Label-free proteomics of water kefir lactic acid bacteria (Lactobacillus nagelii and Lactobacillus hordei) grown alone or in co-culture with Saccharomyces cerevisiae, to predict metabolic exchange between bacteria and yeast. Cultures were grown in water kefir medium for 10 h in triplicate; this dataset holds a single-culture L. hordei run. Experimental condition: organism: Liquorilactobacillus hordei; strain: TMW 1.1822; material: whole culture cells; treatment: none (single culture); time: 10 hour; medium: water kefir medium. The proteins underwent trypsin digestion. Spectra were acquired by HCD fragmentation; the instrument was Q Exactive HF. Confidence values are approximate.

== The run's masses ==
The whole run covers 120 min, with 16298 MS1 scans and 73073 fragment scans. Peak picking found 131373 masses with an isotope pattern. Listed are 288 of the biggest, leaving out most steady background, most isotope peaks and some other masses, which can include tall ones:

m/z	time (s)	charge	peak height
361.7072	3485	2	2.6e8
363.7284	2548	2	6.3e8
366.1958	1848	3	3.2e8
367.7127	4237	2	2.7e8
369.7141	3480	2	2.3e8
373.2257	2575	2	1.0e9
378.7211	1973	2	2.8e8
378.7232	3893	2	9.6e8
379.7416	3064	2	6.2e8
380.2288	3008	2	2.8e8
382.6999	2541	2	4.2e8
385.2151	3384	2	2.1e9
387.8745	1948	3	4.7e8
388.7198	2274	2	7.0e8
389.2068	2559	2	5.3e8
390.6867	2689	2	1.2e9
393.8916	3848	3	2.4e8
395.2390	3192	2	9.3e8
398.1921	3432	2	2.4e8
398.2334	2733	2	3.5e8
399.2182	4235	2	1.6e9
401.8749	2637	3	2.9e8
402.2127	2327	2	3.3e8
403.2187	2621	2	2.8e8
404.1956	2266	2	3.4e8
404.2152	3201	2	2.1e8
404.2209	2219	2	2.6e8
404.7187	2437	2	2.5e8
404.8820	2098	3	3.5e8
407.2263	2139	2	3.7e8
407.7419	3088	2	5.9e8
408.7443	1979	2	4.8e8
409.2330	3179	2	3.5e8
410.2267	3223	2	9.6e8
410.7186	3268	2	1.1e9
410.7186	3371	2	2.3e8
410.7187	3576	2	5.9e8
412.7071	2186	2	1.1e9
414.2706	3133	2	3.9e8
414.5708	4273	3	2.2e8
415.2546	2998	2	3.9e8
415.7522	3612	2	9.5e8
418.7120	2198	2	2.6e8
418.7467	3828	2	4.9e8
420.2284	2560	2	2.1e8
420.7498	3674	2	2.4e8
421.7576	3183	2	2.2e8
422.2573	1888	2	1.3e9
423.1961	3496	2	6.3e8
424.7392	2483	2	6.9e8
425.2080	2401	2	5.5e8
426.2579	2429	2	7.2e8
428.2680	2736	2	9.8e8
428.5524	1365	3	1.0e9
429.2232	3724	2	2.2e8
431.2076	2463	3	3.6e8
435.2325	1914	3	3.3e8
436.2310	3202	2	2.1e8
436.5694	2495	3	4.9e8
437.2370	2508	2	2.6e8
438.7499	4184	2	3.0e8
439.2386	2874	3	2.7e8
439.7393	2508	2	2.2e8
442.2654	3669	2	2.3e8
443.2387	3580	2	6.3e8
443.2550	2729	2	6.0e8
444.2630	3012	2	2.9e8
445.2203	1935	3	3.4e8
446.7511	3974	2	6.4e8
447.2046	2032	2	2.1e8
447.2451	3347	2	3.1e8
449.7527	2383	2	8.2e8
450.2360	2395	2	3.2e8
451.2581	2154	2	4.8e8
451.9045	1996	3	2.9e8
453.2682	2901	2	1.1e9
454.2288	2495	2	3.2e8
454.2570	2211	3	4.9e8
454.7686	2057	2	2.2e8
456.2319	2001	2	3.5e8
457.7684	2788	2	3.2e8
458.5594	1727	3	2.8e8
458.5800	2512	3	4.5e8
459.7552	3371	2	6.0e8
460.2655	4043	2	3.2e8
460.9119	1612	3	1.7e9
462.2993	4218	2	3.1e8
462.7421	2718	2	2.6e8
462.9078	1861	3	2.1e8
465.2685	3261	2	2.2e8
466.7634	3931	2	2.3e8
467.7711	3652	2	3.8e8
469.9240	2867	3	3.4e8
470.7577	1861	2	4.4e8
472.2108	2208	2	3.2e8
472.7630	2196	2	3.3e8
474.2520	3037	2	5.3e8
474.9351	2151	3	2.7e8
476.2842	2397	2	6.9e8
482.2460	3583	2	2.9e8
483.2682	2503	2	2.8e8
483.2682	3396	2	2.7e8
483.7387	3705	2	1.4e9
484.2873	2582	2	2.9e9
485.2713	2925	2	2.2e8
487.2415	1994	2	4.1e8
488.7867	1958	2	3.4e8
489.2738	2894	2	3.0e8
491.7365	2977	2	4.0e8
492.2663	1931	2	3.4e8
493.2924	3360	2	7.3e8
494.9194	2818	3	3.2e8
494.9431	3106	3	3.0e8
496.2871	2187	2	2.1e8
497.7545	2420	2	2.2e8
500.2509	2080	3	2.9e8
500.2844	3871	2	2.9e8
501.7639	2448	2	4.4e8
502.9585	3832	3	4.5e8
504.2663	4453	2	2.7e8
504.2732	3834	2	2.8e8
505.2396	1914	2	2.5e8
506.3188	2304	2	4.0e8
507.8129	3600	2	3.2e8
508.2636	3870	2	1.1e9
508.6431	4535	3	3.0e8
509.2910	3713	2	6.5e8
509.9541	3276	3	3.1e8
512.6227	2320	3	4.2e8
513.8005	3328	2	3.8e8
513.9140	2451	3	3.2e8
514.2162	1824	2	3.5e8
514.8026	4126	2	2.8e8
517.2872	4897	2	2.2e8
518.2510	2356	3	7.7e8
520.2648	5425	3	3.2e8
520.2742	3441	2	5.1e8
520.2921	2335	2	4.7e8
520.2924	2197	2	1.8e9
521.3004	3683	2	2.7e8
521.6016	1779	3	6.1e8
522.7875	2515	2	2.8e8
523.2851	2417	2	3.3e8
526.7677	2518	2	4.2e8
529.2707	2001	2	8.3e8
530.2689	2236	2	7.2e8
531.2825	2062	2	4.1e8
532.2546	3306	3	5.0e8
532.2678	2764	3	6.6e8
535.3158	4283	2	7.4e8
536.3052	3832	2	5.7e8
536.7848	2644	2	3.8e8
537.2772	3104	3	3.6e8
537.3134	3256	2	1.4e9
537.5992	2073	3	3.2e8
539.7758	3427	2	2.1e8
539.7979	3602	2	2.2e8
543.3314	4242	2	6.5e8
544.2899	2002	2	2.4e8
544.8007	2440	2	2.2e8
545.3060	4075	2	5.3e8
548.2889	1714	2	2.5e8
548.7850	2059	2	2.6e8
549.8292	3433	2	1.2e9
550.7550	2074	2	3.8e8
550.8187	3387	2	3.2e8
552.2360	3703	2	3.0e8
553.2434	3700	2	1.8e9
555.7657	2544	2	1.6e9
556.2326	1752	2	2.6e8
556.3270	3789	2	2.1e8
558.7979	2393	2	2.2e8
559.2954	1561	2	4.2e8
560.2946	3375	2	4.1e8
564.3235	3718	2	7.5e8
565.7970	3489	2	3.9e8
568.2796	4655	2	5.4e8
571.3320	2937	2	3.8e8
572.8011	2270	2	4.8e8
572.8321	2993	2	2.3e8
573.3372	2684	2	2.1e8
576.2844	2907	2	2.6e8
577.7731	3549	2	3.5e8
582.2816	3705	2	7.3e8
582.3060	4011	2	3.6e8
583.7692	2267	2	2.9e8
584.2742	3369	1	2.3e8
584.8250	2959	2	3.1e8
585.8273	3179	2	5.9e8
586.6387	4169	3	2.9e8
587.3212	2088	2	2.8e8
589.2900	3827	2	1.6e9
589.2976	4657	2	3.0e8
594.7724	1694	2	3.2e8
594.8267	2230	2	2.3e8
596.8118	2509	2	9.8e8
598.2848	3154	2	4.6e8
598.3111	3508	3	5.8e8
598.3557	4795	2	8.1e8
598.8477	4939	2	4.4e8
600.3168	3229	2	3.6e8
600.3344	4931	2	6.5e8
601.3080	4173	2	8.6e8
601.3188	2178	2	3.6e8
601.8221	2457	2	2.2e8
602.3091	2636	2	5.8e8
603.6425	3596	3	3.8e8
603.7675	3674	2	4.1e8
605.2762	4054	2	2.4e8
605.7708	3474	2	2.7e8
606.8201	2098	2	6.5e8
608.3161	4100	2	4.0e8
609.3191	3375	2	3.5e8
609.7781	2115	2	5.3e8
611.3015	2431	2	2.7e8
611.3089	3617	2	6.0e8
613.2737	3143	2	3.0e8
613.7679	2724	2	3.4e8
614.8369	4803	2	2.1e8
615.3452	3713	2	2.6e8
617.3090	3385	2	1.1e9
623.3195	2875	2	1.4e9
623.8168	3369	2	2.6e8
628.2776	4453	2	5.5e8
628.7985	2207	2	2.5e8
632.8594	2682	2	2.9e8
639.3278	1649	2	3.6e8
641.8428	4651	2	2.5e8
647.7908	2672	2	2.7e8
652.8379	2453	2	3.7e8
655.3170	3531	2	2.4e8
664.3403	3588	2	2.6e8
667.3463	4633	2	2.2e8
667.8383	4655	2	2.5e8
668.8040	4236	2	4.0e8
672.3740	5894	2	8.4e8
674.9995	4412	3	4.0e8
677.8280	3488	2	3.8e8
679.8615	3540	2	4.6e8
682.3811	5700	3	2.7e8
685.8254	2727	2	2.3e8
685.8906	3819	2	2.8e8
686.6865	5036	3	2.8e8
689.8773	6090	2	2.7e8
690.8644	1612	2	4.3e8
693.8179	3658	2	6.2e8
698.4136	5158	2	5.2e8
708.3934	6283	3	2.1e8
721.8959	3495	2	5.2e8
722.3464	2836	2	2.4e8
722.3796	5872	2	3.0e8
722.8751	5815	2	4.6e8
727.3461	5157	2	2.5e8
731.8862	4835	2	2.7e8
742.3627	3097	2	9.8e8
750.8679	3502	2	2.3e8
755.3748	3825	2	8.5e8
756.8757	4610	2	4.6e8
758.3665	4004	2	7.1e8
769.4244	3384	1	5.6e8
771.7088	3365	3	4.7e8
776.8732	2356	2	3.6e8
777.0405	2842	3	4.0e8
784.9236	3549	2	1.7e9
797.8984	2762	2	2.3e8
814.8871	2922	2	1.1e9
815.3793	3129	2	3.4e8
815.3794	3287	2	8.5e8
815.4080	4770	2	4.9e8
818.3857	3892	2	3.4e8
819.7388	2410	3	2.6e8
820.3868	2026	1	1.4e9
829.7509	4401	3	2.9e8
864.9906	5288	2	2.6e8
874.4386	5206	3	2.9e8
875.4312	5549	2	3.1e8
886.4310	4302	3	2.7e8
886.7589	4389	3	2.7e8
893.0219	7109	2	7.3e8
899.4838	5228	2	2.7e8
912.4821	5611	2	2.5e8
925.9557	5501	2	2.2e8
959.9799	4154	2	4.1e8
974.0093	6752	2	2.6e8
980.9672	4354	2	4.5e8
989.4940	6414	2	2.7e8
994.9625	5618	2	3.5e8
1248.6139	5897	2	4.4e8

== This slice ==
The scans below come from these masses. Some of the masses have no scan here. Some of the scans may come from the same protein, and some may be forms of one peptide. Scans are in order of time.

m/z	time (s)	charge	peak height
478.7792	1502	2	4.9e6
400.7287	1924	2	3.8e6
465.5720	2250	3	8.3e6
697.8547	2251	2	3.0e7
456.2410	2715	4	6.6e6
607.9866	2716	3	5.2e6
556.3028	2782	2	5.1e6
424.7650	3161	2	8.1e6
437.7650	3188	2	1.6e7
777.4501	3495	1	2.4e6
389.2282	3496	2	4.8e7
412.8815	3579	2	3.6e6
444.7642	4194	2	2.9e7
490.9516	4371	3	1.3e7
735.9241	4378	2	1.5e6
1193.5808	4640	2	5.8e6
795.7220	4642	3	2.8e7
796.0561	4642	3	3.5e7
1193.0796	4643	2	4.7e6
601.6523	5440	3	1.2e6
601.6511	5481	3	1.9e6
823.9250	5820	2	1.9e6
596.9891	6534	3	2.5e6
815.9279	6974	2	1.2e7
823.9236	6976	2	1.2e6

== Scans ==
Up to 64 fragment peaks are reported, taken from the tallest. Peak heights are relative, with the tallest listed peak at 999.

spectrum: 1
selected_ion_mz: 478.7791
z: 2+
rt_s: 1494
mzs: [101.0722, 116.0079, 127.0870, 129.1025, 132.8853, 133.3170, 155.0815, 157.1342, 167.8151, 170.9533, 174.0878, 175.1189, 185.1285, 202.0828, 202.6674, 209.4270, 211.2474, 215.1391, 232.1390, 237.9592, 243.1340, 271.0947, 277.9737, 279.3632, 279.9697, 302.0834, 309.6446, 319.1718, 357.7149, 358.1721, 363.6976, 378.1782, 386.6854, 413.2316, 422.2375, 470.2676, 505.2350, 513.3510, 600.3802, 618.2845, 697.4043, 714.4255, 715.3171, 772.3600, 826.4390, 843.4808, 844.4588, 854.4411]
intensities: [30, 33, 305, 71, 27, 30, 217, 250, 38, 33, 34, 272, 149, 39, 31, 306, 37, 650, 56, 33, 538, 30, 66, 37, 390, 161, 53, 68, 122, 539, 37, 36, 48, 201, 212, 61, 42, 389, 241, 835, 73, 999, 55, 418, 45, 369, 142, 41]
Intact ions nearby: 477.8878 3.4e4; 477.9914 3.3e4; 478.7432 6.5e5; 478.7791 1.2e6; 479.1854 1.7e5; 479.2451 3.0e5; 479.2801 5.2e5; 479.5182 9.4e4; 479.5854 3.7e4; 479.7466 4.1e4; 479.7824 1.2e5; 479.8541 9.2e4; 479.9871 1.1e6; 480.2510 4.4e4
Explained peaks: y1+ +R = 175.1189 | y4+ +PIK = 513.3510 | y5+ +S = 600.3802 | y6+ +N = 714.4255 | y6++ = 357.7149 | y7++ +E = 422.2375 | b2+ +IE = 243.1340 | y6-NH3+ = 697.4043 | y7-NH3+ = 826.4390 | y7-H2O++ = 413.2316 | a2+ = 215.1391 | parent-NH3++ = 470.2676 | int. NS-CO = 174.0878 | int. NS = 202.0828
Shortlist: {"IENSPIKR": "low", "LENSPIKR": "very low"}
The I/L forms fit the peaks equally well.

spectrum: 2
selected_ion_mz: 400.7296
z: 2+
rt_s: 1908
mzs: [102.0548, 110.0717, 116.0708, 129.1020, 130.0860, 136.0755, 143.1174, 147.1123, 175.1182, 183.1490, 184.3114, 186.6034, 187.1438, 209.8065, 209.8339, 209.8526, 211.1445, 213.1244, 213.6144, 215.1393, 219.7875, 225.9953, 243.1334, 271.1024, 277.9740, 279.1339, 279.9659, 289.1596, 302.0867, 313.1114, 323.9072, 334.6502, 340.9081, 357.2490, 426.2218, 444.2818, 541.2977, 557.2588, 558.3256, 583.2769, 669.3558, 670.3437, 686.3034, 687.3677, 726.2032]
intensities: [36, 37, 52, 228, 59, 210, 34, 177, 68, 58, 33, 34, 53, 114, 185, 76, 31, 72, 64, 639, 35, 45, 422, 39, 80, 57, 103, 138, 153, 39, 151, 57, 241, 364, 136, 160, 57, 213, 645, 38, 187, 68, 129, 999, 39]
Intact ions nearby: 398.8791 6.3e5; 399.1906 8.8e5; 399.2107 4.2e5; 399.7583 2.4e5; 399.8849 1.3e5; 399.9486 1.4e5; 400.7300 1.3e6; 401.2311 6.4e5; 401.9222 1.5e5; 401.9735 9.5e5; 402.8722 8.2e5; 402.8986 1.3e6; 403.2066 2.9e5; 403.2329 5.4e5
Explained peaks: y1+ +K = 147.1123 | y3+ +PI = 357.2490 | y4+ +S = 444.2818 | y5+ +N = 558.3256 | y6+ +E = 687.3677 | b2+ +IE = 243.1334 | y1-H2O+ = 129.1020 | y1-NH3+ = 130.0860 | y5-NH3+ = 541.2977 | y6-H2O+ = 669.3558 | y6-NH3+ = 670.3437 | a2+ = 215.1393 | int. PI-CO = 183.1490 | int. PI = 211.1445 | imm. E = 102.0548
Shortlist: {"IENSPIK": "medium", "LENSPIK": "very low"}
The I/L forms fit the peaks equally well.

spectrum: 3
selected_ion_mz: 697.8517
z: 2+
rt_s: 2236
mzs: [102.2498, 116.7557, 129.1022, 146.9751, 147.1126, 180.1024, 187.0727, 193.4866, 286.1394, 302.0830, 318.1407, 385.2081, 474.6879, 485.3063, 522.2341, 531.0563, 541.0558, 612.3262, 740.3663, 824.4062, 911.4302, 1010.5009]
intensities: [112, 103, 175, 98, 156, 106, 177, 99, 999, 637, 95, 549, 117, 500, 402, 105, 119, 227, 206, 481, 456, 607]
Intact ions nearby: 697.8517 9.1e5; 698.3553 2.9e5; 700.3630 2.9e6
Explained peaks: y6+ = 612.3262 | y8+ +PD = 824.4062 | y9+ +S = 911.4302 | y10+ +V = 1010.5009 | b2+ +DA = 187.0727 | b3+ +V = 286.1394 | b4+ +V = 385.2081
Shortlist: {"DAVVVSPDHGGVSR": "fairly high"}

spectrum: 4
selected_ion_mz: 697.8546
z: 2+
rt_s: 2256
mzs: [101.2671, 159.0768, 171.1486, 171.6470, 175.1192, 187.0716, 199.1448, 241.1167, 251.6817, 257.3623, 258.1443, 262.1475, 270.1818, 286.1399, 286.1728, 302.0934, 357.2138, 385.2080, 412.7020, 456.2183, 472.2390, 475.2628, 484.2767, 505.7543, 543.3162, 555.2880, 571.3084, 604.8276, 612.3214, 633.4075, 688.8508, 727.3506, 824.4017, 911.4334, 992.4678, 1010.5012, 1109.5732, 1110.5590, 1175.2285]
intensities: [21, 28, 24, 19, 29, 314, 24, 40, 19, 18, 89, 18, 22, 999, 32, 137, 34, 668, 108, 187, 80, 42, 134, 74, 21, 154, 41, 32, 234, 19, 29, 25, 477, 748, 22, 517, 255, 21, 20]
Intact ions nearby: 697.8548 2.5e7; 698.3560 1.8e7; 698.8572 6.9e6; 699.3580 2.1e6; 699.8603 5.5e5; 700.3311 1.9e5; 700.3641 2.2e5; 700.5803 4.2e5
The same precursor as scan 3 and at about the same time. Shared peaks include that scan's b2+, b3+, b4+, y6+, y8+, y9+ and y10+.
Explained peaks: y1+ +R = 175.1192 | y5+ = 475.2628 | y6+ +H = 612.3214 | y7+ +D = 727.3506 | y8+ +P = 824.4017 | y8++ = 412.7020 | y9+ +S = 911.4334 | y9++ = 456.2183 | y10+ +V = 1010.5012 | y10++ = 505.7543 | y11+ +V = 1109.5732 | y11++ = 555.2880 | y12++ +V = 604.8276 | b2+ +DA = 187.0716 | b3+ +V = 286.1399 | b4+ +V = 385.2080 | b5+ +V = 484.2767 | b6+ +S = 571.3084 | a2+ = 159.0768 | a3+ = 258.1443 | a4+ = 357.2138 | a6+ = 543.3162 | parent-H2O++ = 688.8508 | int. VV-CO = 171.1486 | int. VV = 199.1448 | int. AVV = 270.1818
Shortlist: {"DAVVVSPDHGGVSR": "high"}

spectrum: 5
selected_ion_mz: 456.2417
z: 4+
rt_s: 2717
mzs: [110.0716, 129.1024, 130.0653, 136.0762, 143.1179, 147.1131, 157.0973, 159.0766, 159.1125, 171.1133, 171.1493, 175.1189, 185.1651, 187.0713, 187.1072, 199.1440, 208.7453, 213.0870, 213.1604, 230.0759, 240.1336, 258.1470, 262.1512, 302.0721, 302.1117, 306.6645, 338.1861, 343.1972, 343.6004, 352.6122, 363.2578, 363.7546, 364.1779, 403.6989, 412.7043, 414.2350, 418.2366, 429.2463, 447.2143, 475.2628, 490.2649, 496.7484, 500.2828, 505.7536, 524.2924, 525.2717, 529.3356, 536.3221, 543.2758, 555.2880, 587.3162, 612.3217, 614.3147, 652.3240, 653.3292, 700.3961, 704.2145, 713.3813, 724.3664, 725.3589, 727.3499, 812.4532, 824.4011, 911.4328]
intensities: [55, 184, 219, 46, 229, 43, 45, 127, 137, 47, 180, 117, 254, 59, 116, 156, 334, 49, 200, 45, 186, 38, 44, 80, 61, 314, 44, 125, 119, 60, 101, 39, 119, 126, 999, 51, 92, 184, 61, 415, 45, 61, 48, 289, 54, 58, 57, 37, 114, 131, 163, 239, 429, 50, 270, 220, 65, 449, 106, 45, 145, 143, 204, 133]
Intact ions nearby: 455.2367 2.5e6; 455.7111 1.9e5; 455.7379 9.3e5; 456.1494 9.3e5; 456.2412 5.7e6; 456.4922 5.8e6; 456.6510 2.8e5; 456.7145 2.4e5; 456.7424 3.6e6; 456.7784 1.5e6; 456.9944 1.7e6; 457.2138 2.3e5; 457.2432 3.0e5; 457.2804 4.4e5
Compared with scan 4, this peptide measures about 427.24 Da heavier. The peaks in common include scan 4's y5+, y6+, y7+, y8+, y8++, y9+, y10++ and y11++. Shifted by that mass: scan 4's b2+ to 614.3147 (b6+ here), b3+ to 713.3813 (b7+ here), b4+ to 812.4532 (b8+ here).
Explained peaks: y1+ +R = 175.1189 | y2+ +S = 262.1512 | y4+ +GV = 418.2366 | y5+ +G = 475.2628 | y6+ +H = 612.3217 | y6++ = 306.6645 | y7+ +D = 727.3499 | y7++ = 364.1779 | y8+ +P = 824.4011 | y8++ = 412.7043 | y9+ +S = 911.4328 | y10++ +V = 505.7536 | y11++ +V = 555.2880 | b2+ +GL = 171.1133 | b5+ +EKD = 543.2758 | b6+ +A = 614.3147 | b7+ +V = 713.3813 | b8+ +V = 812.4532 | y8-H2O++ = 403.6989 | y9-H2O++ = 447.2143 | y10-H2O++ = 496.7484 | b5-H2O+ = 525.2717 | a2+ = 143.1179 | int. GV-CO = 129.1024 | int. GV = 157.0973 | int. DA-CO = 159.0766 | int. VS-CO = 159.1125 | int. VV-CO = 171.1493 | int. DA = 187.0713 | int. VS = 187.1072 | int. VV = 199.1440 | int. PD = 213.0870 | int. EK-H2O = 240.1336 | int. EK = 258.1470 | int. KDAV = 414.2350 | imm. H = 110.0716
Shortlist: {"GLEKDAVVVSPDHGGVSR": "high"}

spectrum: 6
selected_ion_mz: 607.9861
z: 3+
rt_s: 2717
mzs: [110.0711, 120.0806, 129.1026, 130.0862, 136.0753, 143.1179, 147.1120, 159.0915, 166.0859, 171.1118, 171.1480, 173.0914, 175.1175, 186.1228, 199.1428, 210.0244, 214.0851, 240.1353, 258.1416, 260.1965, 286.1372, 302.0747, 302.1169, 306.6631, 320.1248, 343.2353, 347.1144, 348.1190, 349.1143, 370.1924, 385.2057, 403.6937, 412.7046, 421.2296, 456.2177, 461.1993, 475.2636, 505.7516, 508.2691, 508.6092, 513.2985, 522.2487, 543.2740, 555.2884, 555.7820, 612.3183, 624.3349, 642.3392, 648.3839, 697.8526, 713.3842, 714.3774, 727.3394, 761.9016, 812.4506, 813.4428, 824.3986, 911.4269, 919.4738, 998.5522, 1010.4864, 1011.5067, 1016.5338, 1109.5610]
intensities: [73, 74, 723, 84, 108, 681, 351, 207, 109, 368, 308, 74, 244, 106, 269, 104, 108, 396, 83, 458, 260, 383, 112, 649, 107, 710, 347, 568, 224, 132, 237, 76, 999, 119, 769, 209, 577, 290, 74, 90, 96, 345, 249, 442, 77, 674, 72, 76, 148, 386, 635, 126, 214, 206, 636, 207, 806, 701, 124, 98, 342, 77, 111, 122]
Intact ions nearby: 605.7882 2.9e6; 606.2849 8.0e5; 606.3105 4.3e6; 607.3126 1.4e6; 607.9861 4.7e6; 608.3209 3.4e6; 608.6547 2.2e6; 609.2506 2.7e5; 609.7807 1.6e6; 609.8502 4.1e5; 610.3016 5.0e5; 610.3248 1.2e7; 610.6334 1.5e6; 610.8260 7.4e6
The same neutral mass as scan 5, in a different charge state and at about the same time. Recurring here: that scan's y6+, y6++, y7+, y8+, y8++, y9+, y10++ and y11++.
Explained peaks: y1+ +R = 175.1175 | y5+ = 475.2636 | y6+ +H = 612.3183 | y6++ = 306.6631 | y7+ +D = 727.3394 | y8+ +P = 824.3986 | y8++ = 412.7046 | y9+ +S = 911.4269 | y9++ = 456.2177 | y10+ +V = 1010.4864 | y10++ = 505.7516 | y11+ +V = 1109.5610 | y11++ = 555.2884 | y14++ +DAV = 697.8526 | y15++ +K = 761.9016 | y15+++ = 508.2691 | b2+ +GL = 171.1118 | b5+ +EKD = 543.2740 | b7+ +AV = 713.3842 | b8+ +V = 812.4506 | b10+ +VS = 998.5522 | y8-H2O++ = 403.6937 | a2+ = 143.1179 | int. VV-CO = 171.1480 | int. VV = 199.1428 | int. EK-H2O = 240.1353 | int. EK = 258.1416 | int. DAV = 286.1372 | int. DAVV = 385.2057 | imm. H = 110.0711
Shortlist: {"GLEKDAVVVSPDHGGVSR": "high"}

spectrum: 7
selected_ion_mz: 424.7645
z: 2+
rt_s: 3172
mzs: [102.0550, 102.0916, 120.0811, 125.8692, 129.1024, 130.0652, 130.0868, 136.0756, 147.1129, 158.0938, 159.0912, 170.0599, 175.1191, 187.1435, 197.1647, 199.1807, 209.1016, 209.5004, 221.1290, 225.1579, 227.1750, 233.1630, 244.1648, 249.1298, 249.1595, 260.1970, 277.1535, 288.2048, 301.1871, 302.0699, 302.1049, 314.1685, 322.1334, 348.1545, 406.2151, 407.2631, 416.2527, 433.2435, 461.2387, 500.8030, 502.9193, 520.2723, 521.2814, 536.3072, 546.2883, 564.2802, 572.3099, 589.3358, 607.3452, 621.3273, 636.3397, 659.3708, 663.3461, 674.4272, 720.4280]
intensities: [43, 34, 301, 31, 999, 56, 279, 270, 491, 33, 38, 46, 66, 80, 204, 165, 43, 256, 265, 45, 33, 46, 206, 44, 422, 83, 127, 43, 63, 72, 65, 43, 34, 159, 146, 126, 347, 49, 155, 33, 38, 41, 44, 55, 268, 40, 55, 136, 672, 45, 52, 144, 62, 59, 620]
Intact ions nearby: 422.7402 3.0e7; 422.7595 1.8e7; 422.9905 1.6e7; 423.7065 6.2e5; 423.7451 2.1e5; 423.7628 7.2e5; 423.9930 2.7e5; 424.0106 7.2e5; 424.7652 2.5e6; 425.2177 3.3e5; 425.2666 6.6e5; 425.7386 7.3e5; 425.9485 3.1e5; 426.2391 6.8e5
Explained peaks: y1+ +K = 147.1129 | y2+ +L = 260.1970 | y3+ +F = 407.2631 | y4+ +E = 536.3072 | y5+ +A = 607.3452 | y6+ +L = 720.4280 | b5+ = 589.3358 | y1-H2O+ = 129.1024 | y1-NH3+ = 130.0868 | b2-NH3+ = 225.1579 | b5-NH3+ = 572.3099 | parent-NH3++ = 416.2527 | int. LAE = 314.1685 | int. AEF = 348.1545 | int. LAEF = 461.2387 | imm. E = 102.0550 | imm. F = 120.0811
Shortlist: {"KLAEFLK": "high"}

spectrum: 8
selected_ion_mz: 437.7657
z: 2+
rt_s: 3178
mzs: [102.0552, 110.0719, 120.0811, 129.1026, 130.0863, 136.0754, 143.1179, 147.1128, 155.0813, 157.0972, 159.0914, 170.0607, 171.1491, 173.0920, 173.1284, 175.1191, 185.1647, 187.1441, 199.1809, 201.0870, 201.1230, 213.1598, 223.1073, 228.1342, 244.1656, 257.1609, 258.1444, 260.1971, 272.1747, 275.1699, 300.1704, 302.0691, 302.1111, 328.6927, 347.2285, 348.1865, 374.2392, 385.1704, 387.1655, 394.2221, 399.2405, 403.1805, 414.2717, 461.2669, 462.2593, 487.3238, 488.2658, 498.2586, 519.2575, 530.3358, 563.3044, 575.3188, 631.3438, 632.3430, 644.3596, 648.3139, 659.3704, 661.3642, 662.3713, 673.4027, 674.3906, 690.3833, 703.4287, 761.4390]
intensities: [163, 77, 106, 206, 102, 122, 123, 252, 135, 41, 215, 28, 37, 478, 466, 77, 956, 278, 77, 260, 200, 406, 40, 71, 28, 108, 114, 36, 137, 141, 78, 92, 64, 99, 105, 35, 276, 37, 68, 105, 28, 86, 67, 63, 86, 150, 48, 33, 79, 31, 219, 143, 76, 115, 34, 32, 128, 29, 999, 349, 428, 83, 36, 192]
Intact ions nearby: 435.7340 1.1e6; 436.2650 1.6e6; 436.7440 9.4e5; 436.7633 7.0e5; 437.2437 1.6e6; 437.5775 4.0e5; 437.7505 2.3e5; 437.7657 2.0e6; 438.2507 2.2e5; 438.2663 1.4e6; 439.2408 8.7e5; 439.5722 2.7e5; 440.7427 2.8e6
Explained peaks: y1+ +K = 147.1128 | y2+ +I = 260.1971 | y3+ +S = 347.2285 | y4+ +D = 462.2593 | y5+ +T = 563.3044 | y6+ +V = 662.3713 | y7+ +V = 761.4390 | b2+ +LV = 213.1598 | y1-H2O+ = 129.1026 | y1-NH3+ = 130.0863 | y6-H2O+ = 644.3596 | a2+ = 185.1647 | int. VTDS = 403.1805
Shortlist: {"LVVTDSIK": "fairly high"}

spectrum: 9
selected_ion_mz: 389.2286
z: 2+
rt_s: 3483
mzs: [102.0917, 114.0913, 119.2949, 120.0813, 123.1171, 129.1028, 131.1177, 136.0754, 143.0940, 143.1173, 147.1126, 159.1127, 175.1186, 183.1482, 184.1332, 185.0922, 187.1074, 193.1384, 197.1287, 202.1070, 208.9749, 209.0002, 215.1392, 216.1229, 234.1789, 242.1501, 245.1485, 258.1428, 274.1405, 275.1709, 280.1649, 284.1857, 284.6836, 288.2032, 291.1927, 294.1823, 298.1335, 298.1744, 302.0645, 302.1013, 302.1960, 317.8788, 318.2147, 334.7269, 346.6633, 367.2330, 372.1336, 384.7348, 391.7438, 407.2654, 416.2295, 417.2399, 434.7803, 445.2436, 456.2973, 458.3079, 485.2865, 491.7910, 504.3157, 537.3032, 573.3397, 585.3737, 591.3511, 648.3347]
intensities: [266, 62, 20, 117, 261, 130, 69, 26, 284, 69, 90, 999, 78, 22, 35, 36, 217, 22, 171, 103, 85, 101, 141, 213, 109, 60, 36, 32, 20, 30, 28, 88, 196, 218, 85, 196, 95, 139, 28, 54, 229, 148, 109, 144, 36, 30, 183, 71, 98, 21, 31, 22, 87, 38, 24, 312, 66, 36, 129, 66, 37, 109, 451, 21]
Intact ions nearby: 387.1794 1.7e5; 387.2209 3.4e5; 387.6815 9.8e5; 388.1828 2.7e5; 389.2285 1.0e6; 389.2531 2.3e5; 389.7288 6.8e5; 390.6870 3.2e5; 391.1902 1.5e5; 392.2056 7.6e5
Explained peaks: y1+ +K = 147.1126 | y2+ +F = 294.1823 | y3+ +L = 407.2654 | y4+ +P = 504.3157 | y5+ +S = 591.3511 | b2+ +SV = 187.1074 | b3+ +S = 274.1405 | y1-H2O+ = 129.1028 | y5-H2O+ = 573.3397 | a2+ = 159.1127 | int. SPL-H2O = 280.1649 | int. SPL = 298.1744 | int. SPLF = 445.2436 | imm. F = 120.0813
Shortlist: {"SVSPLFK": "high"}

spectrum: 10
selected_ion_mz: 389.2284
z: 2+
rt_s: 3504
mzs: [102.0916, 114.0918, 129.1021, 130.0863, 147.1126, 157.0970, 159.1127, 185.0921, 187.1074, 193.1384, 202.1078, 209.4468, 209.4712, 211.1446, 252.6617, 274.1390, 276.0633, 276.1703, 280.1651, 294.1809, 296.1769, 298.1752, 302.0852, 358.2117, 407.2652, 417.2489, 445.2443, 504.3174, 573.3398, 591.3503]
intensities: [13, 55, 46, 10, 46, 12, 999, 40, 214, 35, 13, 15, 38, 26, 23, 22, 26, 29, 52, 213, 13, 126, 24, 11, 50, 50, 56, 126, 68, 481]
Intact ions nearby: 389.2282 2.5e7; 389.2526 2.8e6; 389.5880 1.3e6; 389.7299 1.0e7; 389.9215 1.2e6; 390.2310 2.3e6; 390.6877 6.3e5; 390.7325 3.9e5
Same precursor as scan 9 and at about the same time. The peaks in common include that scan's b2+, b3+, y1+, y2+, y3+, y4+ and y5+.
Explained peaks: y1+ +K = 147.1126 | y2+ +F = 294.1809 | y3+ +L = 407.2652 | y4+ +P = 504.3174 | y4++ = 252.6617 | y5+ +S = 591.3503 | y5++ = 296.1769 | b2+ +SV = 187.1074 | b3+ +S = 274.1390 | y1-H2O+ = 129.1021 | y1-NH3+ = 130.0863 | y2-H2O+ = 276.1703 | y5-H2O+ = 573.3398 | a2+ = 159.1127 | int. SP-CO = 157.0970 | int. SP = 185.0921 | int. PL = 211.1446 | int. SPL-H2O = 280.1651 | int. SPL = 298.1752 | int. PLF = 358.2117 | int. SPLF = 445.2443
Shortlist: {"SVSPLFK": "high"}

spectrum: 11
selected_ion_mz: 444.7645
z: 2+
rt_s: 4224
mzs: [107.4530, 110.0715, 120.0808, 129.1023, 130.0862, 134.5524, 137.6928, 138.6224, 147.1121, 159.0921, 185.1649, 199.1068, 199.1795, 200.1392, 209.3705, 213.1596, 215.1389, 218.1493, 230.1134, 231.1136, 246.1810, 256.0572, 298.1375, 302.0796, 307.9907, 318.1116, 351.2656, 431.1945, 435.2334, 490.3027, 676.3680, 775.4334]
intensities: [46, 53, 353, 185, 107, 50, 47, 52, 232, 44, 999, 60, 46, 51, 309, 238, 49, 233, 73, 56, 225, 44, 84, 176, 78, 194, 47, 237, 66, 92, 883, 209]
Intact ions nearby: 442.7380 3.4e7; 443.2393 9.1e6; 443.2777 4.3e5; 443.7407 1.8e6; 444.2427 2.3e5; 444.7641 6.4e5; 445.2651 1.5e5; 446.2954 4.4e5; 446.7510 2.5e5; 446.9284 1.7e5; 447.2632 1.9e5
Explained peaks: y1+ +K = 147.1121 | y2+ +V = 246.1810 | y4+ +ML = 490.3027 | y6+ +AD = 676.3680 | y7+ +V = 775.4334 | b2+ +LV = 213.1596 | y1-H2O+ = 129.1023 | y1-NH3+ = 130.0862 | a2+ = 185.1649 | int. ADM = 318.1116 | int. ADML = 431.1945
Shortlist: {"LVADMLVK": "medium", "LVADMIVK": "very low"}
The I/L forms fit the peaks equally well.

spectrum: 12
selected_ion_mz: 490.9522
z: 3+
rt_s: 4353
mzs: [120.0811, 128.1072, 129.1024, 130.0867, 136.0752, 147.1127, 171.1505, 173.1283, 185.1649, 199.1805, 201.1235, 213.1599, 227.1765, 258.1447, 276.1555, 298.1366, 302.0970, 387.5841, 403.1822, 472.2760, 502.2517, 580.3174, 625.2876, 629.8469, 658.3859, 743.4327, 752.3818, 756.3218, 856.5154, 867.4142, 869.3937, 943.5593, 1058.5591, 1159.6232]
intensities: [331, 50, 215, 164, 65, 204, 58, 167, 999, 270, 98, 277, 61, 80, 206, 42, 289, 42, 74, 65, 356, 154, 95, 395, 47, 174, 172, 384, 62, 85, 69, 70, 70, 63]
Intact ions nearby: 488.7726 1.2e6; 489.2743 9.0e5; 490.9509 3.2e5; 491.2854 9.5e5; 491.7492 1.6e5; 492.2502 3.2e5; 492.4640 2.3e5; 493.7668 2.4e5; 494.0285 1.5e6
Against scan 8, the neutral mass is about 596.32 Da heavier. Recurring here: scan 8's b2+ and y1+. Shifted by that mass: scan 8's y3+ to 943.5593 (y8+ here), y4+ to 1058.5591 (y9+ here), y5+ to 1159.6232 (y10+ here).
Explained peaks: y1+ +K = 147.1127 | y2+ +E = 276.1555 | y4+ +PE = 502.2517 | y6+ +KL = 743.4327 | y8+ +SI = 943.5593 | y8++ = 472.2760 | y9+ +D = 1058.5591 | y10+ +T = 1159.6232 | y10++ = 580.3174 | y11++ +V = 629.8469 | b2+ +LV = 213.1599 | b8+ = 856.5154 | y1-H2O+ = 129.1024 | y1-NH3+ = 130.0867 | y2-H2O+ = 258.1447 | a2+ = 185.1649 | int. VT-CO = 173.1283 | int. VT = 201.1235 | int. VTDS = 403.1822
Shortlist: {"LVVTDSIKLPEEK": "medium", "VIVTDSIKLPEEK": "very low"}
Different peptides fit this precursor.

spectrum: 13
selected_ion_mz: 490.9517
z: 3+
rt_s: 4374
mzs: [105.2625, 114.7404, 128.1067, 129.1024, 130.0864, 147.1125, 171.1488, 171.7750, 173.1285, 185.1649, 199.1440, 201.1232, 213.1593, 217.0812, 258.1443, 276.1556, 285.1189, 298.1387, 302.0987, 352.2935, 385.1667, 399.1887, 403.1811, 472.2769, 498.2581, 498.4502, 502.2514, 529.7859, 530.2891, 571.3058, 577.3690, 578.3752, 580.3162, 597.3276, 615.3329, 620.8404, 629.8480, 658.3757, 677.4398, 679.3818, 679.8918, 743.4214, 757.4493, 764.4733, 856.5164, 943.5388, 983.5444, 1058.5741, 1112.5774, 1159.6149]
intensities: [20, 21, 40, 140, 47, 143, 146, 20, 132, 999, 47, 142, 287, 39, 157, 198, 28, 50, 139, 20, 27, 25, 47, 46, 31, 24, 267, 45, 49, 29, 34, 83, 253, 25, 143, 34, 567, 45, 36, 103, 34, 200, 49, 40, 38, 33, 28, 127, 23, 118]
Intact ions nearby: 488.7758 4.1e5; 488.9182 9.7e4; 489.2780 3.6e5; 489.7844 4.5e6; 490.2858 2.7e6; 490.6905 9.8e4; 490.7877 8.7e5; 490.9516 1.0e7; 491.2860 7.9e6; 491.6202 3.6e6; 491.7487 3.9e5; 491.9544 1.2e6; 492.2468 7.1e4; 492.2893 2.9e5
Relative to scan 8, the neutral mass is about 596.32 Da heavier. Recurring here: that scan's b2+ and y1+. Shifted by that mass: that scan's y3+ to 943.5388 (y8+ here), y4+ to 1058.5741 (y9+ here), y5+ to 1159.6149 (y10+ here).
Explained peaks: y1+ +K = 147.1125 | y2+ +E = 276.1556 | y4+ +PE = 502.2514 | y6+ +KL = 743.4214 | y8+ +SI = 943.5388 | y8++ = 472.2769 | y9+ +D = 1058.5741 | y9++ = 529.7859 | y10+ +T = 1159.6149 | y10++ = 580.3162 | y11++ +V = 629.8480 | y12++ +V = 679.3818 | b2+ +LV = 213.1593 | b6+ = 615.3329 | b8+ +IK = 856.5164 | y1-H2O+ = 129.1024 | y1-NH3+ = 130.0864 | y2-H2O+ = 258.1443 | y10-H2O++ = 571.3058 | y11-H2O++ = 620.8404 | b6-H2O+ = 597.3276 | a2+ = 185.1649 | int. VV-CO = 171.1488 | int. VT-CO = 173.1285 | int. VV = 199.1440 | int. VT = 201.1232 | int. TD = 217.0812 | int. VTDS = 403.1811 | y9++ 13C = 530.2891
Shortlist: {"LVVTDSIKLPEEK": "fairly high"}

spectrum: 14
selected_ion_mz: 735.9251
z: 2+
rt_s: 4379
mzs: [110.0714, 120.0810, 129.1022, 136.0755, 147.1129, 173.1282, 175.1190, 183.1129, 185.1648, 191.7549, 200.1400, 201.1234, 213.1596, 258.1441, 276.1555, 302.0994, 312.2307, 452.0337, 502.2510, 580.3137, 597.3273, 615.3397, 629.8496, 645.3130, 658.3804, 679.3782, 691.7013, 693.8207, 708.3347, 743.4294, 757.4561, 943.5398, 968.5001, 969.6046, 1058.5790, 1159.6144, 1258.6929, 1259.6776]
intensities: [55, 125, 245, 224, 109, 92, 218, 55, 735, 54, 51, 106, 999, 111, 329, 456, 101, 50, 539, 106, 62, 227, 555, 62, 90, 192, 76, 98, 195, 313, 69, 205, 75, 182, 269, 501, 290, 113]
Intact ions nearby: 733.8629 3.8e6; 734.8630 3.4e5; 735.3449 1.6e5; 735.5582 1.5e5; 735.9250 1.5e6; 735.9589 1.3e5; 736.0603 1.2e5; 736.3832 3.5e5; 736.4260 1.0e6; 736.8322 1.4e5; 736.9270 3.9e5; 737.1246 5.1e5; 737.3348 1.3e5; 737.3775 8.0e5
Same neutral mass as scan 13, at another charge and at about the same time. Shared peaks include that scan's y4+, y6+, y8+, y9+, y10+, y10++, y11++ and y12++.
Explained peaks: y1+ +K = 147.1129 | y2+ +E = 276.1555 | y4+ +PE = 502.2510 | y6+ +KL = 743.4294 | y8+ +SI = 943.5398 | y9+ +D = 1058.5790 | y10+ +T = 1159.6144 | y10++ = 580.3137 | y11+ +V = 1258.6929 | y11++ = 629.8496 | y12++ +V = 679.3782 | b2+ +LV = 213.1596 | b3+ +V = 312.2307 | b6+ +TDS = 615.3397 | b9+ +IKL = 969.6046 | y1-H2O+ = 129.1022 | y2-H2O+ = 258.1441 | b6-H2O+ = 597.3273 | a2+ = 185.1648 | int. VT-CO = 173.1282 | int. VT-H2O = 183.1129 | int. VT = 201.1234
Shortlist: {"LVVTDSIKLPEEK": "fairly high", "VIVTDSIKLPEEK": "very low"}
Different peptides fit this precursor.

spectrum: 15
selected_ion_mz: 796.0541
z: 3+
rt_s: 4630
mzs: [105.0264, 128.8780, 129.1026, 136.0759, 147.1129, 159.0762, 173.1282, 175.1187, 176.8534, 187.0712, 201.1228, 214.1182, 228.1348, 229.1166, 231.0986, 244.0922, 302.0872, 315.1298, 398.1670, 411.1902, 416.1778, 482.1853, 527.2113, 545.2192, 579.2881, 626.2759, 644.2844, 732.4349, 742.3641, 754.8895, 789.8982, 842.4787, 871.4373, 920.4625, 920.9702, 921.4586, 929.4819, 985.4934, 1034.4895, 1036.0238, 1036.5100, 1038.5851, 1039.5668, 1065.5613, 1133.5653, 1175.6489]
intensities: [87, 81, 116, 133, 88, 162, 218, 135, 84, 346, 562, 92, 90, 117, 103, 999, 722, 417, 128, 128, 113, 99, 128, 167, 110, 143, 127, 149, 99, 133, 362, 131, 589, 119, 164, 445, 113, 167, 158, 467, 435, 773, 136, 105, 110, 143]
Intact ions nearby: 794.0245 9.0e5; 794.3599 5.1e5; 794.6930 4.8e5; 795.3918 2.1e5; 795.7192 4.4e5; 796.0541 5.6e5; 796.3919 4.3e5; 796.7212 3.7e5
Explained peaks: y1+ +R = 175.1187 | y8+ = 842.4787 | y10+ +PV = 1038.5851 | y11+ +H = 1175.6489 | y15++ = 789.8982 | y16++ +Y = 871.4373 | y17++ +V = 920.9702 | y18++ +E = 985.4934 | y19++ +T = 1036.0238 | b2+ +DA = 187.0712 | b3+ +G = 244.0922 | b4+ +A = 315.1298 | b5+ +T = 416.1778 | b6+ +E = 545.2192 | b7+ +V = 644.2844 | b5-H2O+ = 398.1670 | b6-H2O+ = 527.2113 | b7-H2O+ = 626.2759 | a2+ = 159.0762 | int. LS-CO = 173.1282 | int. LS = 201.1228 | int. EV = 229.1166 | int. TE = 231.0986 | imm. Y = 136.0759
Shortlist: {"DAGATEVYAC[+57.0215]ATHPVLSGPAIER as its M+1 isotope": "high"}

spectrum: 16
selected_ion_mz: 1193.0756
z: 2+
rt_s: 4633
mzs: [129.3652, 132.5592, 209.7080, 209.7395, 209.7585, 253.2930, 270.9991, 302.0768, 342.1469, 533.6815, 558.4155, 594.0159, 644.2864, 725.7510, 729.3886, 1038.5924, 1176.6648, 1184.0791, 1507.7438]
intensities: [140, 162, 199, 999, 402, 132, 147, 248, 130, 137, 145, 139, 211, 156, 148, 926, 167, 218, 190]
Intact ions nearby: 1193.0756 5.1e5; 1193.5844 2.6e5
Explained peaks: y7+ = 729.3886 | y10+ +PVL = 1038.5924 | y14+ = 1507.7438 | b7+ = 644.2864 | parent-H2O++ = 1184.0791
Shortlist: {"DAGATEVYAC[+57.0215]ATHPVLSGPAIER": "low"}

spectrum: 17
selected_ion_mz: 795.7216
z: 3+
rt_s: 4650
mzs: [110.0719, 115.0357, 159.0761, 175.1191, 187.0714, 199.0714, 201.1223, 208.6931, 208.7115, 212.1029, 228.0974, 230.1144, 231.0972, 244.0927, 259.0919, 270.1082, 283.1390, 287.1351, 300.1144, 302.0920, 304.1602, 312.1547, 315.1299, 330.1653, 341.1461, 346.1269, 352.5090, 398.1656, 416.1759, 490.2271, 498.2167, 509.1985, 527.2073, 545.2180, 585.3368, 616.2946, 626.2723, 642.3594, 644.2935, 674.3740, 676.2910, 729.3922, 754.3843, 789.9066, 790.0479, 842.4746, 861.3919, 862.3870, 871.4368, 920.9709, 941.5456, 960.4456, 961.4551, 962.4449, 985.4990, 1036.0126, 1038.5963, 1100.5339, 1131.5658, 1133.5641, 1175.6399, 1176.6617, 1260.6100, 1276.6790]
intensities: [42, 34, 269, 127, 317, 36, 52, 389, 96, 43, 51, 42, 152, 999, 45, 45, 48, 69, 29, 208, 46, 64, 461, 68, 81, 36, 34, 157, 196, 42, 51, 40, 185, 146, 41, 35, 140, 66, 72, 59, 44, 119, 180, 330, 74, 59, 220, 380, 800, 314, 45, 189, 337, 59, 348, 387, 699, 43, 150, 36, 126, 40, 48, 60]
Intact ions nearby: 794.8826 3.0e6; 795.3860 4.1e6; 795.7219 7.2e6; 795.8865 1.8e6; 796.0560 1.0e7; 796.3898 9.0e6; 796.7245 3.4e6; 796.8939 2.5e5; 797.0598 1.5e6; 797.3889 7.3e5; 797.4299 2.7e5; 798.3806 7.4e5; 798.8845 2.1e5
Explained peaks: y1+ +R = 175.1191 | y2+ +E = 304.1602 | y5+ +PAI = 585.3368 | y6+ +G = 642.3594 | y7+ +S = 729.3922 | y8+ +L = 842.4746 | y9+ +V = 941.5456 | y10+ +P = 1038.5963 | y11+ +H = 1175.6399 | y12+ +T = 1276.6790 | y13++ +A = 674.3740 | y14++ +C[+57.0215] = 754.3843 | y15++ +A = 789.9066 | y16++ +Y = 871.4368 | y17++ +V = 920.9709 | y18++ +E = 985.4990 | y19++ +T = 1036.0126 | b2+ +DA = 187.0714 | b3+ +G = 244.0927 | b4+ +A = 315.1299 | b5+ +T = 416.1759 | b6+ +E = 545.2180 | b7+ +V = 644.2935 | y2-NH3+ = 287.1351 | b5-H2O+ = 398.1656 | b6-H2O+ = 527.2073 | b7-H2O+ = 626.2723 | a2+ = 159.0761 | a7+ = 616.2946 | parent-NH3+++ = 790.0479 | int. LS = 201.1223 | int. GAT-H2O = 212.1029 | int. GAT = 230.1144 | int. TE = 231.0972 | int. TEV-H2O = 312.1547 | int. TEV = 330.1653 | imm. H = 110.0719
Shortlist: {"DAGATEVYAC[+57.0215]ATHPVLSGPAIER": "high"}

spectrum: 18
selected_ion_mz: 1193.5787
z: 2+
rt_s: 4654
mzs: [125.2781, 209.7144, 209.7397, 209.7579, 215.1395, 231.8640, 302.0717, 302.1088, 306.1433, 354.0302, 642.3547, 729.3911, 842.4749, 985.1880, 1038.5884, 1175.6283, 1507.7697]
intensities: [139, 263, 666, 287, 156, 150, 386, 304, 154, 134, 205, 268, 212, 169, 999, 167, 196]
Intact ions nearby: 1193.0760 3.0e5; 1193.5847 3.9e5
Explained peaks: y6+ = 642.3547 | y7+ +S = 729.3911 | y8+ +L = 842.4749 | y10+ +PV = 1038.5884 | y14+ = 1507.7697
Shortlist: {"DAGATEVYAC[+57.0215]ATHPVLSGPAIER as its M+1 isotope": "low"}

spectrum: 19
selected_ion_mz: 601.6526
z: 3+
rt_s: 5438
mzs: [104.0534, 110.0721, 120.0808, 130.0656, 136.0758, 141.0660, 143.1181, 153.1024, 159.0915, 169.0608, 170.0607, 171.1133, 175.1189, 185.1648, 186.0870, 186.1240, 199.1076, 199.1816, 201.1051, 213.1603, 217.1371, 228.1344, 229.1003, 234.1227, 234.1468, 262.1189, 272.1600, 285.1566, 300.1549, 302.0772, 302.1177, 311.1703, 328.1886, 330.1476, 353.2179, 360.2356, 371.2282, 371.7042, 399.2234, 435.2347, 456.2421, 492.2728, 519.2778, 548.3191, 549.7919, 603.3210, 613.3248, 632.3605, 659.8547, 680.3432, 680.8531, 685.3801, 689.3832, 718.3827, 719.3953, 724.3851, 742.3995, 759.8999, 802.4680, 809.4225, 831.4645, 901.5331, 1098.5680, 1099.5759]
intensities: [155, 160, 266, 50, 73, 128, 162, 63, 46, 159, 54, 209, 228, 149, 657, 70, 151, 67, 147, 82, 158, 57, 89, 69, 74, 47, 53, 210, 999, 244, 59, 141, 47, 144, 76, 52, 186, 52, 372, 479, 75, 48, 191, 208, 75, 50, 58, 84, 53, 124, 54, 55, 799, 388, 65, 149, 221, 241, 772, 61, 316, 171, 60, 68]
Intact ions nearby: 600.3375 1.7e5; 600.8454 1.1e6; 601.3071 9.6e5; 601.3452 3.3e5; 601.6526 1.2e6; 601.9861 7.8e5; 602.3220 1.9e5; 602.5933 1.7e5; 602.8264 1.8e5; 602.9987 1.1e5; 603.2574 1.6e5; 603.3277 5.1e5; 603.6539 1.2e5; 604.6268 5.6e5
Explained peaks: y1+ +R = 175.1189 | y3+ +GK = 360.2356 | y7+ = 718.3827 | y8+ +I = 831.4645 | y11++ +M[+15.9949]NI = 603.3210 | y12++ +I = 659.8547 | y13++ +E = 724.3851 | y14++ +A = 759.8999 | y15++ +V = 809.4225 | b2+ +AN = 186.0870 | b3+ +V = 285.1566 | b2-NH3+ = 169.0608 | int. IIGS = 371.2282 | imm. M = 104.0534
Shortlist: {"ANVAEIM[+15.9949]NIIGSVDGKR": "high"}
Another precursor seems to contribute: ADLVIGIGDLSK, 2+, precursor 600.84. Ions: y2+ = 234.1468 | b3+ = 300.1549 | b4+ = 399.2234 | y5+ = 519.2778 | y6+ = 632.3605 | y7+ = 689.3832 | y8+ = 802.4680 | y9+ = 901.5331

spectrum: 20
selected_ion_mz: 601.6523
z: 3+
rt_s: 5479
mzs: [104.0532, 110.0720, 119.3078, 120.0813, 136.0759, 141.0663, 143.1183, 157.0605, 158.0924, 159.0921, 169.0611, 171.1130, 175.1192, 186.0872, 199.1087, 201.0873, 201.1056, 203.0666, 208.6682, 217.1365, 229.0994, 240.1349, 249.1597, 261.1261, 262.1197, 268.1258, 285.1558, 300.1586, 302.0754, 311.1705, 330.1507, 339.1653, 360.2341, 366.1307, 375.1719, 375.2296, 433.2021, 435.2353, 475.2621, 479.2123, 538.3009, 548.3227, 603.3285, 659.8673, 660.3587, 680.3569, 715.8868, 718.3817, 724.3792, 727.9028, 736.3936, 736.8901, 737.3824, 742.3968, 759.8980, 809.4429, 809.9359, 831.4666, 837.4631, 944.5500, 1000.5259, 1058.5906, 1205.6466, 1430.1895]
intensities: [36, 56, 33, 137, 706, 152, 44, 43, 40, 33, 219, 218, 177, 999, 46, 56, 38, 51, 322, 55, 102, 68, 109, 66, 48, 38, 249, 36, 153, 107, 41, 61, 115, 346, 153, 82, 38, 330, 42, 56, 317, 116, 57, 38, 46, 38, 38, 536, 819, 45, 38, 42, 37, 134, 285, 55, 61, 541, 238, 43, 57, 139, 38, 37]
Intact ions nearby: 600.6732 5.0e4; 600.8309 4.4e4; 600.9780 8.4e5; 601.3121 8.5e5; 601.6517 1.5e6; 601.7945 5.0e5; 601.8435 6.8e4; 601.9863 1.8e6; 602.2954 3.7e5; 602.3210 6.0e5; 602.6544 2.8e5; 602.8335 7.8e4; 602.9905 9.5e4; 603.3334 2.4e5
Same precursor as scan 19. Shared peaks include that scan's y1+, y3+, y7+, y8+, y11++, y12++, y13++ and y14++.
Explained peaks: y1+ +R = 175.1192 | y3+ +GK = 360.2341 | y4+ +D = 475.2621 | y7+ +GSV = 718.3817 | y8+ +I = 831.4666 | y9+ +I = 944.5500 | y10+ +N = 1058.5906 | y11+ +M[+15.9949] = 1205.6466 | y11++ = 603.3285 | y12++ +I = 659.8673 | y13++ +E = 724.3792 | y14++ +A = 759.8980 | y15++ +V = 809.4429 | b2+ +AN = 186.0872 | b3+ +V = 285.1558 | y14-CH4SO++ = 727.9028 | b2-NH3+ = 169.0611 | b3-NH3+ = 268.1258 | b4-NH3+ = 339.1653 | a2+ = 158.0924 | int. VA-CO = 143.1183 | int. VA = 171.1130 | int. AE = 201.0873 | int. IM[+15.9949] = 261.1261 | int. IM[+15.9949]N = 375.1719 | imm. M = 104.0532
Shortlist: {"ANVAEIM[+15.9949]NIIGSVDGKR": "high"}

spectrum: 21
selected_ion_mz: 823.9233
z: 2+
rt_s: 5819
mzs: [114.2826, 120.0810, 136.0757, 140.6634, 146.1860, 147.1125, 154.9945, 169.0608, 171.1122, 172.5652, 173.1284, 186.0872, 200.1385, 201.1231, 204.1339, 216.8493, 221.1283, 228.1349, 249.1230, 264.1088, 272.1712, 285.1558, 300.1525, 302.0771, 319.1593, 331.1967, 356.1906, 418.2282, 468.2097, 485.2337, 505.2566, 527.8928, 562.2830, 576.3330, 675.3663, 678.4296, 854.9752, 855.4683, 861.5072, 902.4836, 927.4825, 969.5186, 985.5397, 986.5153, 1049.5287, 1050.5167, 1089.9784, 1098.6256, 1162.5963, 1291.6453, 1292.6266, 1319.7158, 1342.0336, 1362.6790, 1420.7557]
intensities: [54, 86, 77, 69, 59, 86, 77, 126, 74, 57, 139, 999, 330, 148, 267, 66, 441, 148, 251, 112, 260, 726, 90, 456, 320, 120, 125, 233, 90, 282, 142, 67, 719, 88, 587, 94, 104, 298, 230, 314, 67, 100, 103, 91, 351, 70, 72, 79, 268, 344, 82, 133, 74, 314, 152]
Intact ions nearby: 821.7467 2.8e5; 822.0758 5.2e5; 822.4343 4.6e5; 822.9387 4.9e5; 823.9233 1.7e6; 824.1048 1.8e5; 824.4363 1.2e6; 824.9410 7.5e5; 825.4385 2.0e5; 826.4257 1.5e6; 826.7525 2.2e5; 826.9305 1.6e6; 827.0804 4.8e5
Relative to scan 20, this peptide measures about 156.10 Da lighter. Recurring here: that scan's b2+ and b3+. Shifted by that mass: that scan's y3+ to 204.1339 (y2+ here), y4+ to 319.1593 (y3+ here), y7+ to 562.2830 (y6+ here), y8+ to 675.3663 (y7+ here), y10+ to 902.4836 (y9+ here).
Explained peaks: y1+ +K = 147.1125 | y2+ +G = 204.1339 | y3+ +D = 319.1593 | y4+ +V = 418.2282 | y5+ +S = 505.2566 | y6+ +G = 562.2830 | y7+ +I = 675.3663 | y9+ +NI = 902.4836 | y10+ +M[+15.9949] = 1049.5287 | y11+ +I = 1162.5963 | y12+ +E = 1291.6453 | y13+ +A = 1362.6790 | b2+ +AN = 186.0872 | b3+ +V = 285.1558 | b4+ +A = 356.1906 | b5+ +E = 485.2337 | b2-NH3+ = 169.0608 | b5-NH3+ = 468.2097 | int. VA = 171.1122 | int. NI-CO = 200.1385 | int. NI = 228.1349 | int. VAE = 300.1525
Shortlist: {"ANVAEIM[+15.9949]NIIGSVDGK": "high"}

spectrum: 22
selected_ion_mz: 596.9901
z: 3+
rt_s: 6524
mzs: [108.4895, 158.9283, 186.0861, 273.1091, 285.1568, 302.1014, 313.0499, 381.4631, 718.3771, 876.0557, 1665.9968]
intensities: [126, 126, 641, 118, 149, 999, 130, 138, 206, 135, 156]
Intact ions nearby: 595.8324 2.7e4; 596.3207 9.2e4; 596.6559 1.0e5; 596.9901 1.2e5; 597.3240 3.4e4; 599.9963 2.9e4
Explained peaks: y7+ = 718.3771 | b2+ +AN = 186.0861 | b3+ +V = 285.1568
Shortlist: {"ANVAEIMNIIGSVDGKR as its M+2 isotope": "low"}

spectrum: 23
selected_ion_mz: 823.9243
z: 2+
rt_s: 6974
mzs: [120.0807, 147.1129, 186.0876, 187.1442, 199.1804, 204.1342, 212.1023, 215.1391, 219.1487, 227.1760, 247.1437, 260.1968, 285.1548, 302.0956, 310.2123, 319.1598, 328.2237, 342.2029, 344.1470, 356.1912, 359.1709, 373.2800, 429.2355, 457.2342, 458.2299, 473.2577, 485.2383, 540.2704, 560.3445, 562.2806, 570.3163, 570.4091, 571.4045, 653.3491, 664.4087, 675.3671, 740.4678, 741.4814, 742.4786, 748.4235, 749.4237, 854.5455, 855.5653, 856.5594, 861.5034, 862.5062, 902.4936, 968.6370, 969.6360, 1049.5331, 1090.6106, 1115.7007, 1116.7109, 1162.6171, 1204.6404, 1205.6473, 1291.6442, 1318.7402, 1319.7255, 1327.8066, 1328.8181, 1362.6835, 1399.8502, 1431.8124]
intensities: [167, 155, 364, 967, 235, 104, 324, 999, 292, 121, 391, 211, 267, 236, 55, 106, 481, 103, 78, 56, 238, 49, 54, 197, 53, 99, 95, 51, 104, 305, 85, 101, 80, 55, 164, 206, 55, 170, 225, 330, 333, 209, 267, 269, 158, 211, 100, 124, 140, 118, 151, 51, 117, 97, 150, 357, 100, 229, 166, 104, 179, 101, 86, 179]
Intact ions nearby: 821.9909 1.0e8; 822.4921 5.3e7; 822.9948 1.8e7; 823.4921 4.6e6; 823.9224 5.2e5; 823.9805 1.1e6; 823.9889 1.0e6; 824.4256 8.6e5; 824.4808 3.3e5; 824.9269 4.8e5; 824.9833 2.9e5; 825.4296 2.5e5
The same precursor as scan 21, but 19 min later. The peaks in common include that scan's y3+, y6+, y7+, y9+, y10+, y11+, y12+ and y13+.
Explained peaks: y1+ +K = 147.1129 | y2+ +G = 204.1342 | y3+ +D = 319.1598 | y6+ +GSV = 562.2806 | y7+ +I = 675.3671 | y9+ +NI = 902.4936 | y10+ +M[+15.9949] = 1049.5331 | y11+ +I = 1162.6171 | y12+ +E = 1291.6442 | y13+ +A = 1362.6835 | b2+ +AN = 186.0876 | b3+ +V = 285.1548 | b4+ +A = 356.1912 | b5+ +E = 485.2383
Shortlist: {"ANVAEIM[+15.9949]NIIGSVDGK": "high"}

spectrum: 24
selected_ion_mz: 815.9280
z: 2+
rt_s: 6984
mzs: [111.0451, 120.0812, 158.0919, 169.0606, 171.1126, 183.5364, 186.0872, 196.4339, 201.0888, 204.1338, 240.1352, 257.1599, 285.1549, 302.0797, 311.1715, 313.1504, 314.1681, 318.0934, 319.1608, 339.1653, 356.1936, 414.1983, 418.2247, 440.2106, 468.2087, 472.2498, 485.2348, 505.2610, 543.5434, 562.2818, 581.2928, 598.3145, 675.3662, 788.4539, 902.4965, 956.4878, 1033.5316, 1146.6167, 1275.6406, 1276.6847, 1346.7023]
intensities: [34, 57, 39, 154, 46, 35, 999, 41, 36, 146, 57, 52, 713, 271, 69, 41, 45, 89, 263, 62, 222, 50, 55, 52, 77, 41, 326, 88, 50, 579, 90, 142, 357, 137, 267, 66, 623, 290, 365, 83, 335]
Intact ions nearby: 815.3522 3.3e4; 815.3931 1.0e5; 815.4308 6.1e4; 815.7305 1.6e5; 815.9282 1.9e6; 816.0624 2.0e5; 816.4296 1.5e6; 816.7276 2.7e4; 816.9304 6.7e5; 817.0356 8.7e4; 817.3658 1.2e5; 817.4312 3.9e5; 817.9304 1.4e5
Against scan 21, the neutral mass is about 15.99 Da lighter. The peaks in common include that scan's b5+, y2+, y3+, y4+, y5+, y6+, y7+ and y9+. Shifted by that mass: scan 21's y10+ to 1033.5316, y11+ to 1146.6167, y13+ to 1346.7023.
Explained peaks: y2+ +GK = 204.1338 | y3+ +D = 319.1608 | y4+ +V = 418.2247 | y5+ +S = 505.2610 | y6+ +G = 562.2818 | y7+ +I = 675.3662 | y8+ +I = 788.4539 | y9+ +N = 902.4965 | y10+ +M = 1033.5316 | y11+ +I = 1146.6167 | y13+ +AE = 1346.7023 | b2+ +AN = 186.0872 | b3+ +V = 285.1549 | b4+ +A = 356.1936 | b5+ +E = 485.2348 | b6+ +I = 598.3145 | b9+ +MNI = 956.4878 | b2-NH3+ = 169.0606 | b4-NH3+ = 339.1653 | b5-NH3+ = 468.2087 | b6-NH3+ = 581.2928 | a2+ = 158.0919 | a3+ = 257.1599 | int. VA = 171.1126 | int. AE = 201.0888 | int. AEI = 314.1681 | int. NVAE = 414.1983
Shortlist: {"ANVAEIMNIIGSVDGK": "high"}

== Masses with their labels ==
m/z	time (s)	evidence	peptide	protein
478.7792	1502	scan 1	IENSPIKR (I or L uncertain)	prs
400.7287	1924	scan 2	IENSPIK (I or L uncertain)	prs
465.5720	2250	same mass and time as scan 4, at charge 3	DAVVVSPDHGGVSR	prs
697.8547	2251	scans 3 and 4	DAVVVSPDHGGVSR	prs
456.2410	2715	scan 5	GLEKDAVVVSPDHGGVSR	prs
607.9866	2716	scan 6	GLEKDAVVVSPDHGGVSR	prs
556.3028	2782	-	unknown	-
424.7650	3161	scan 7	KLAEFLK	prs
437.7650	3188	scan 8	LVVTDSIK	prs
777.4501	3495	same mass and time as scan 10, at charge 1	SVSPLFK	prs
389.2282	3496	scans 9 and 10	SVSPLFK	prs
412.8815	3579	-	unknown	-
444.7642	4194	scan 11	LVADMLVK (I or L uncertain)	prs
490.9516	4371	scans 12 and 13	LVVTDSIKLPEEK	prs
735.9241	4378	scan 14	LVVTDSIKLPEEK	prs
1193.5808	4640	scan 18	DAGATEVYAC[+57.0215]ATHPVLSGPAIER as its M+1 isotope (uncertain)	prs, if the peptide is right
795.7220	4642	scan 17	DAGATEVYAC[+57.0215]ATHPVLSGPAIER	prs
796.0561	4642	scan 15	DAGATEVYAC[+57.0215]ATHPVLSGPAIER as its M+1 isotope	prs
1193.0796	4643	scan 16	DAGATEVYAC[+57.0215]ATHPVLSGPAIER (uncertain)	prs, if the peptide is right
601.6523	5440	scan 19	ANVAEIM[+15.9949]NIIGSVDGKR	prs
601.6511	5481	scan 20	ANVAEIM[+15.9949]NIIGSVDGKR	prs
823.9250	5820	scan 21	ANVAEIM[+15.9949]NIIGSVDGK	prs
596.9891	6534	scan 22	ANVAEIMNIIGSVDGKR as its M+2 isotope (uncertain)	prs, if the peptide is right
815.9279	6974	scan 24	ANVAEIMNIIGSVDGK	prs
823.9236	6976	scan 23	ANVAEIM[+15.9949]NIIGSVDGK	prs

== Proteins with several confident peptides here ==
- Scans 1, 2, 3, 4, 5, 6, 7, 8, 9, 10, 11, 13, 14, 15, 17, 19, 20, 21, 23 and 24: 12 peptides of Ribose-phosphate pyrophosphokinase (prs, A0A3Q8CSB6, Liquorilactobacillus hordei). These scans cover residues 117-124, 165-182, 185-191, 204-220, 243-286 and 312-318 of its 324 residues. Scans 12, 16, 18 and 22 may belong here too.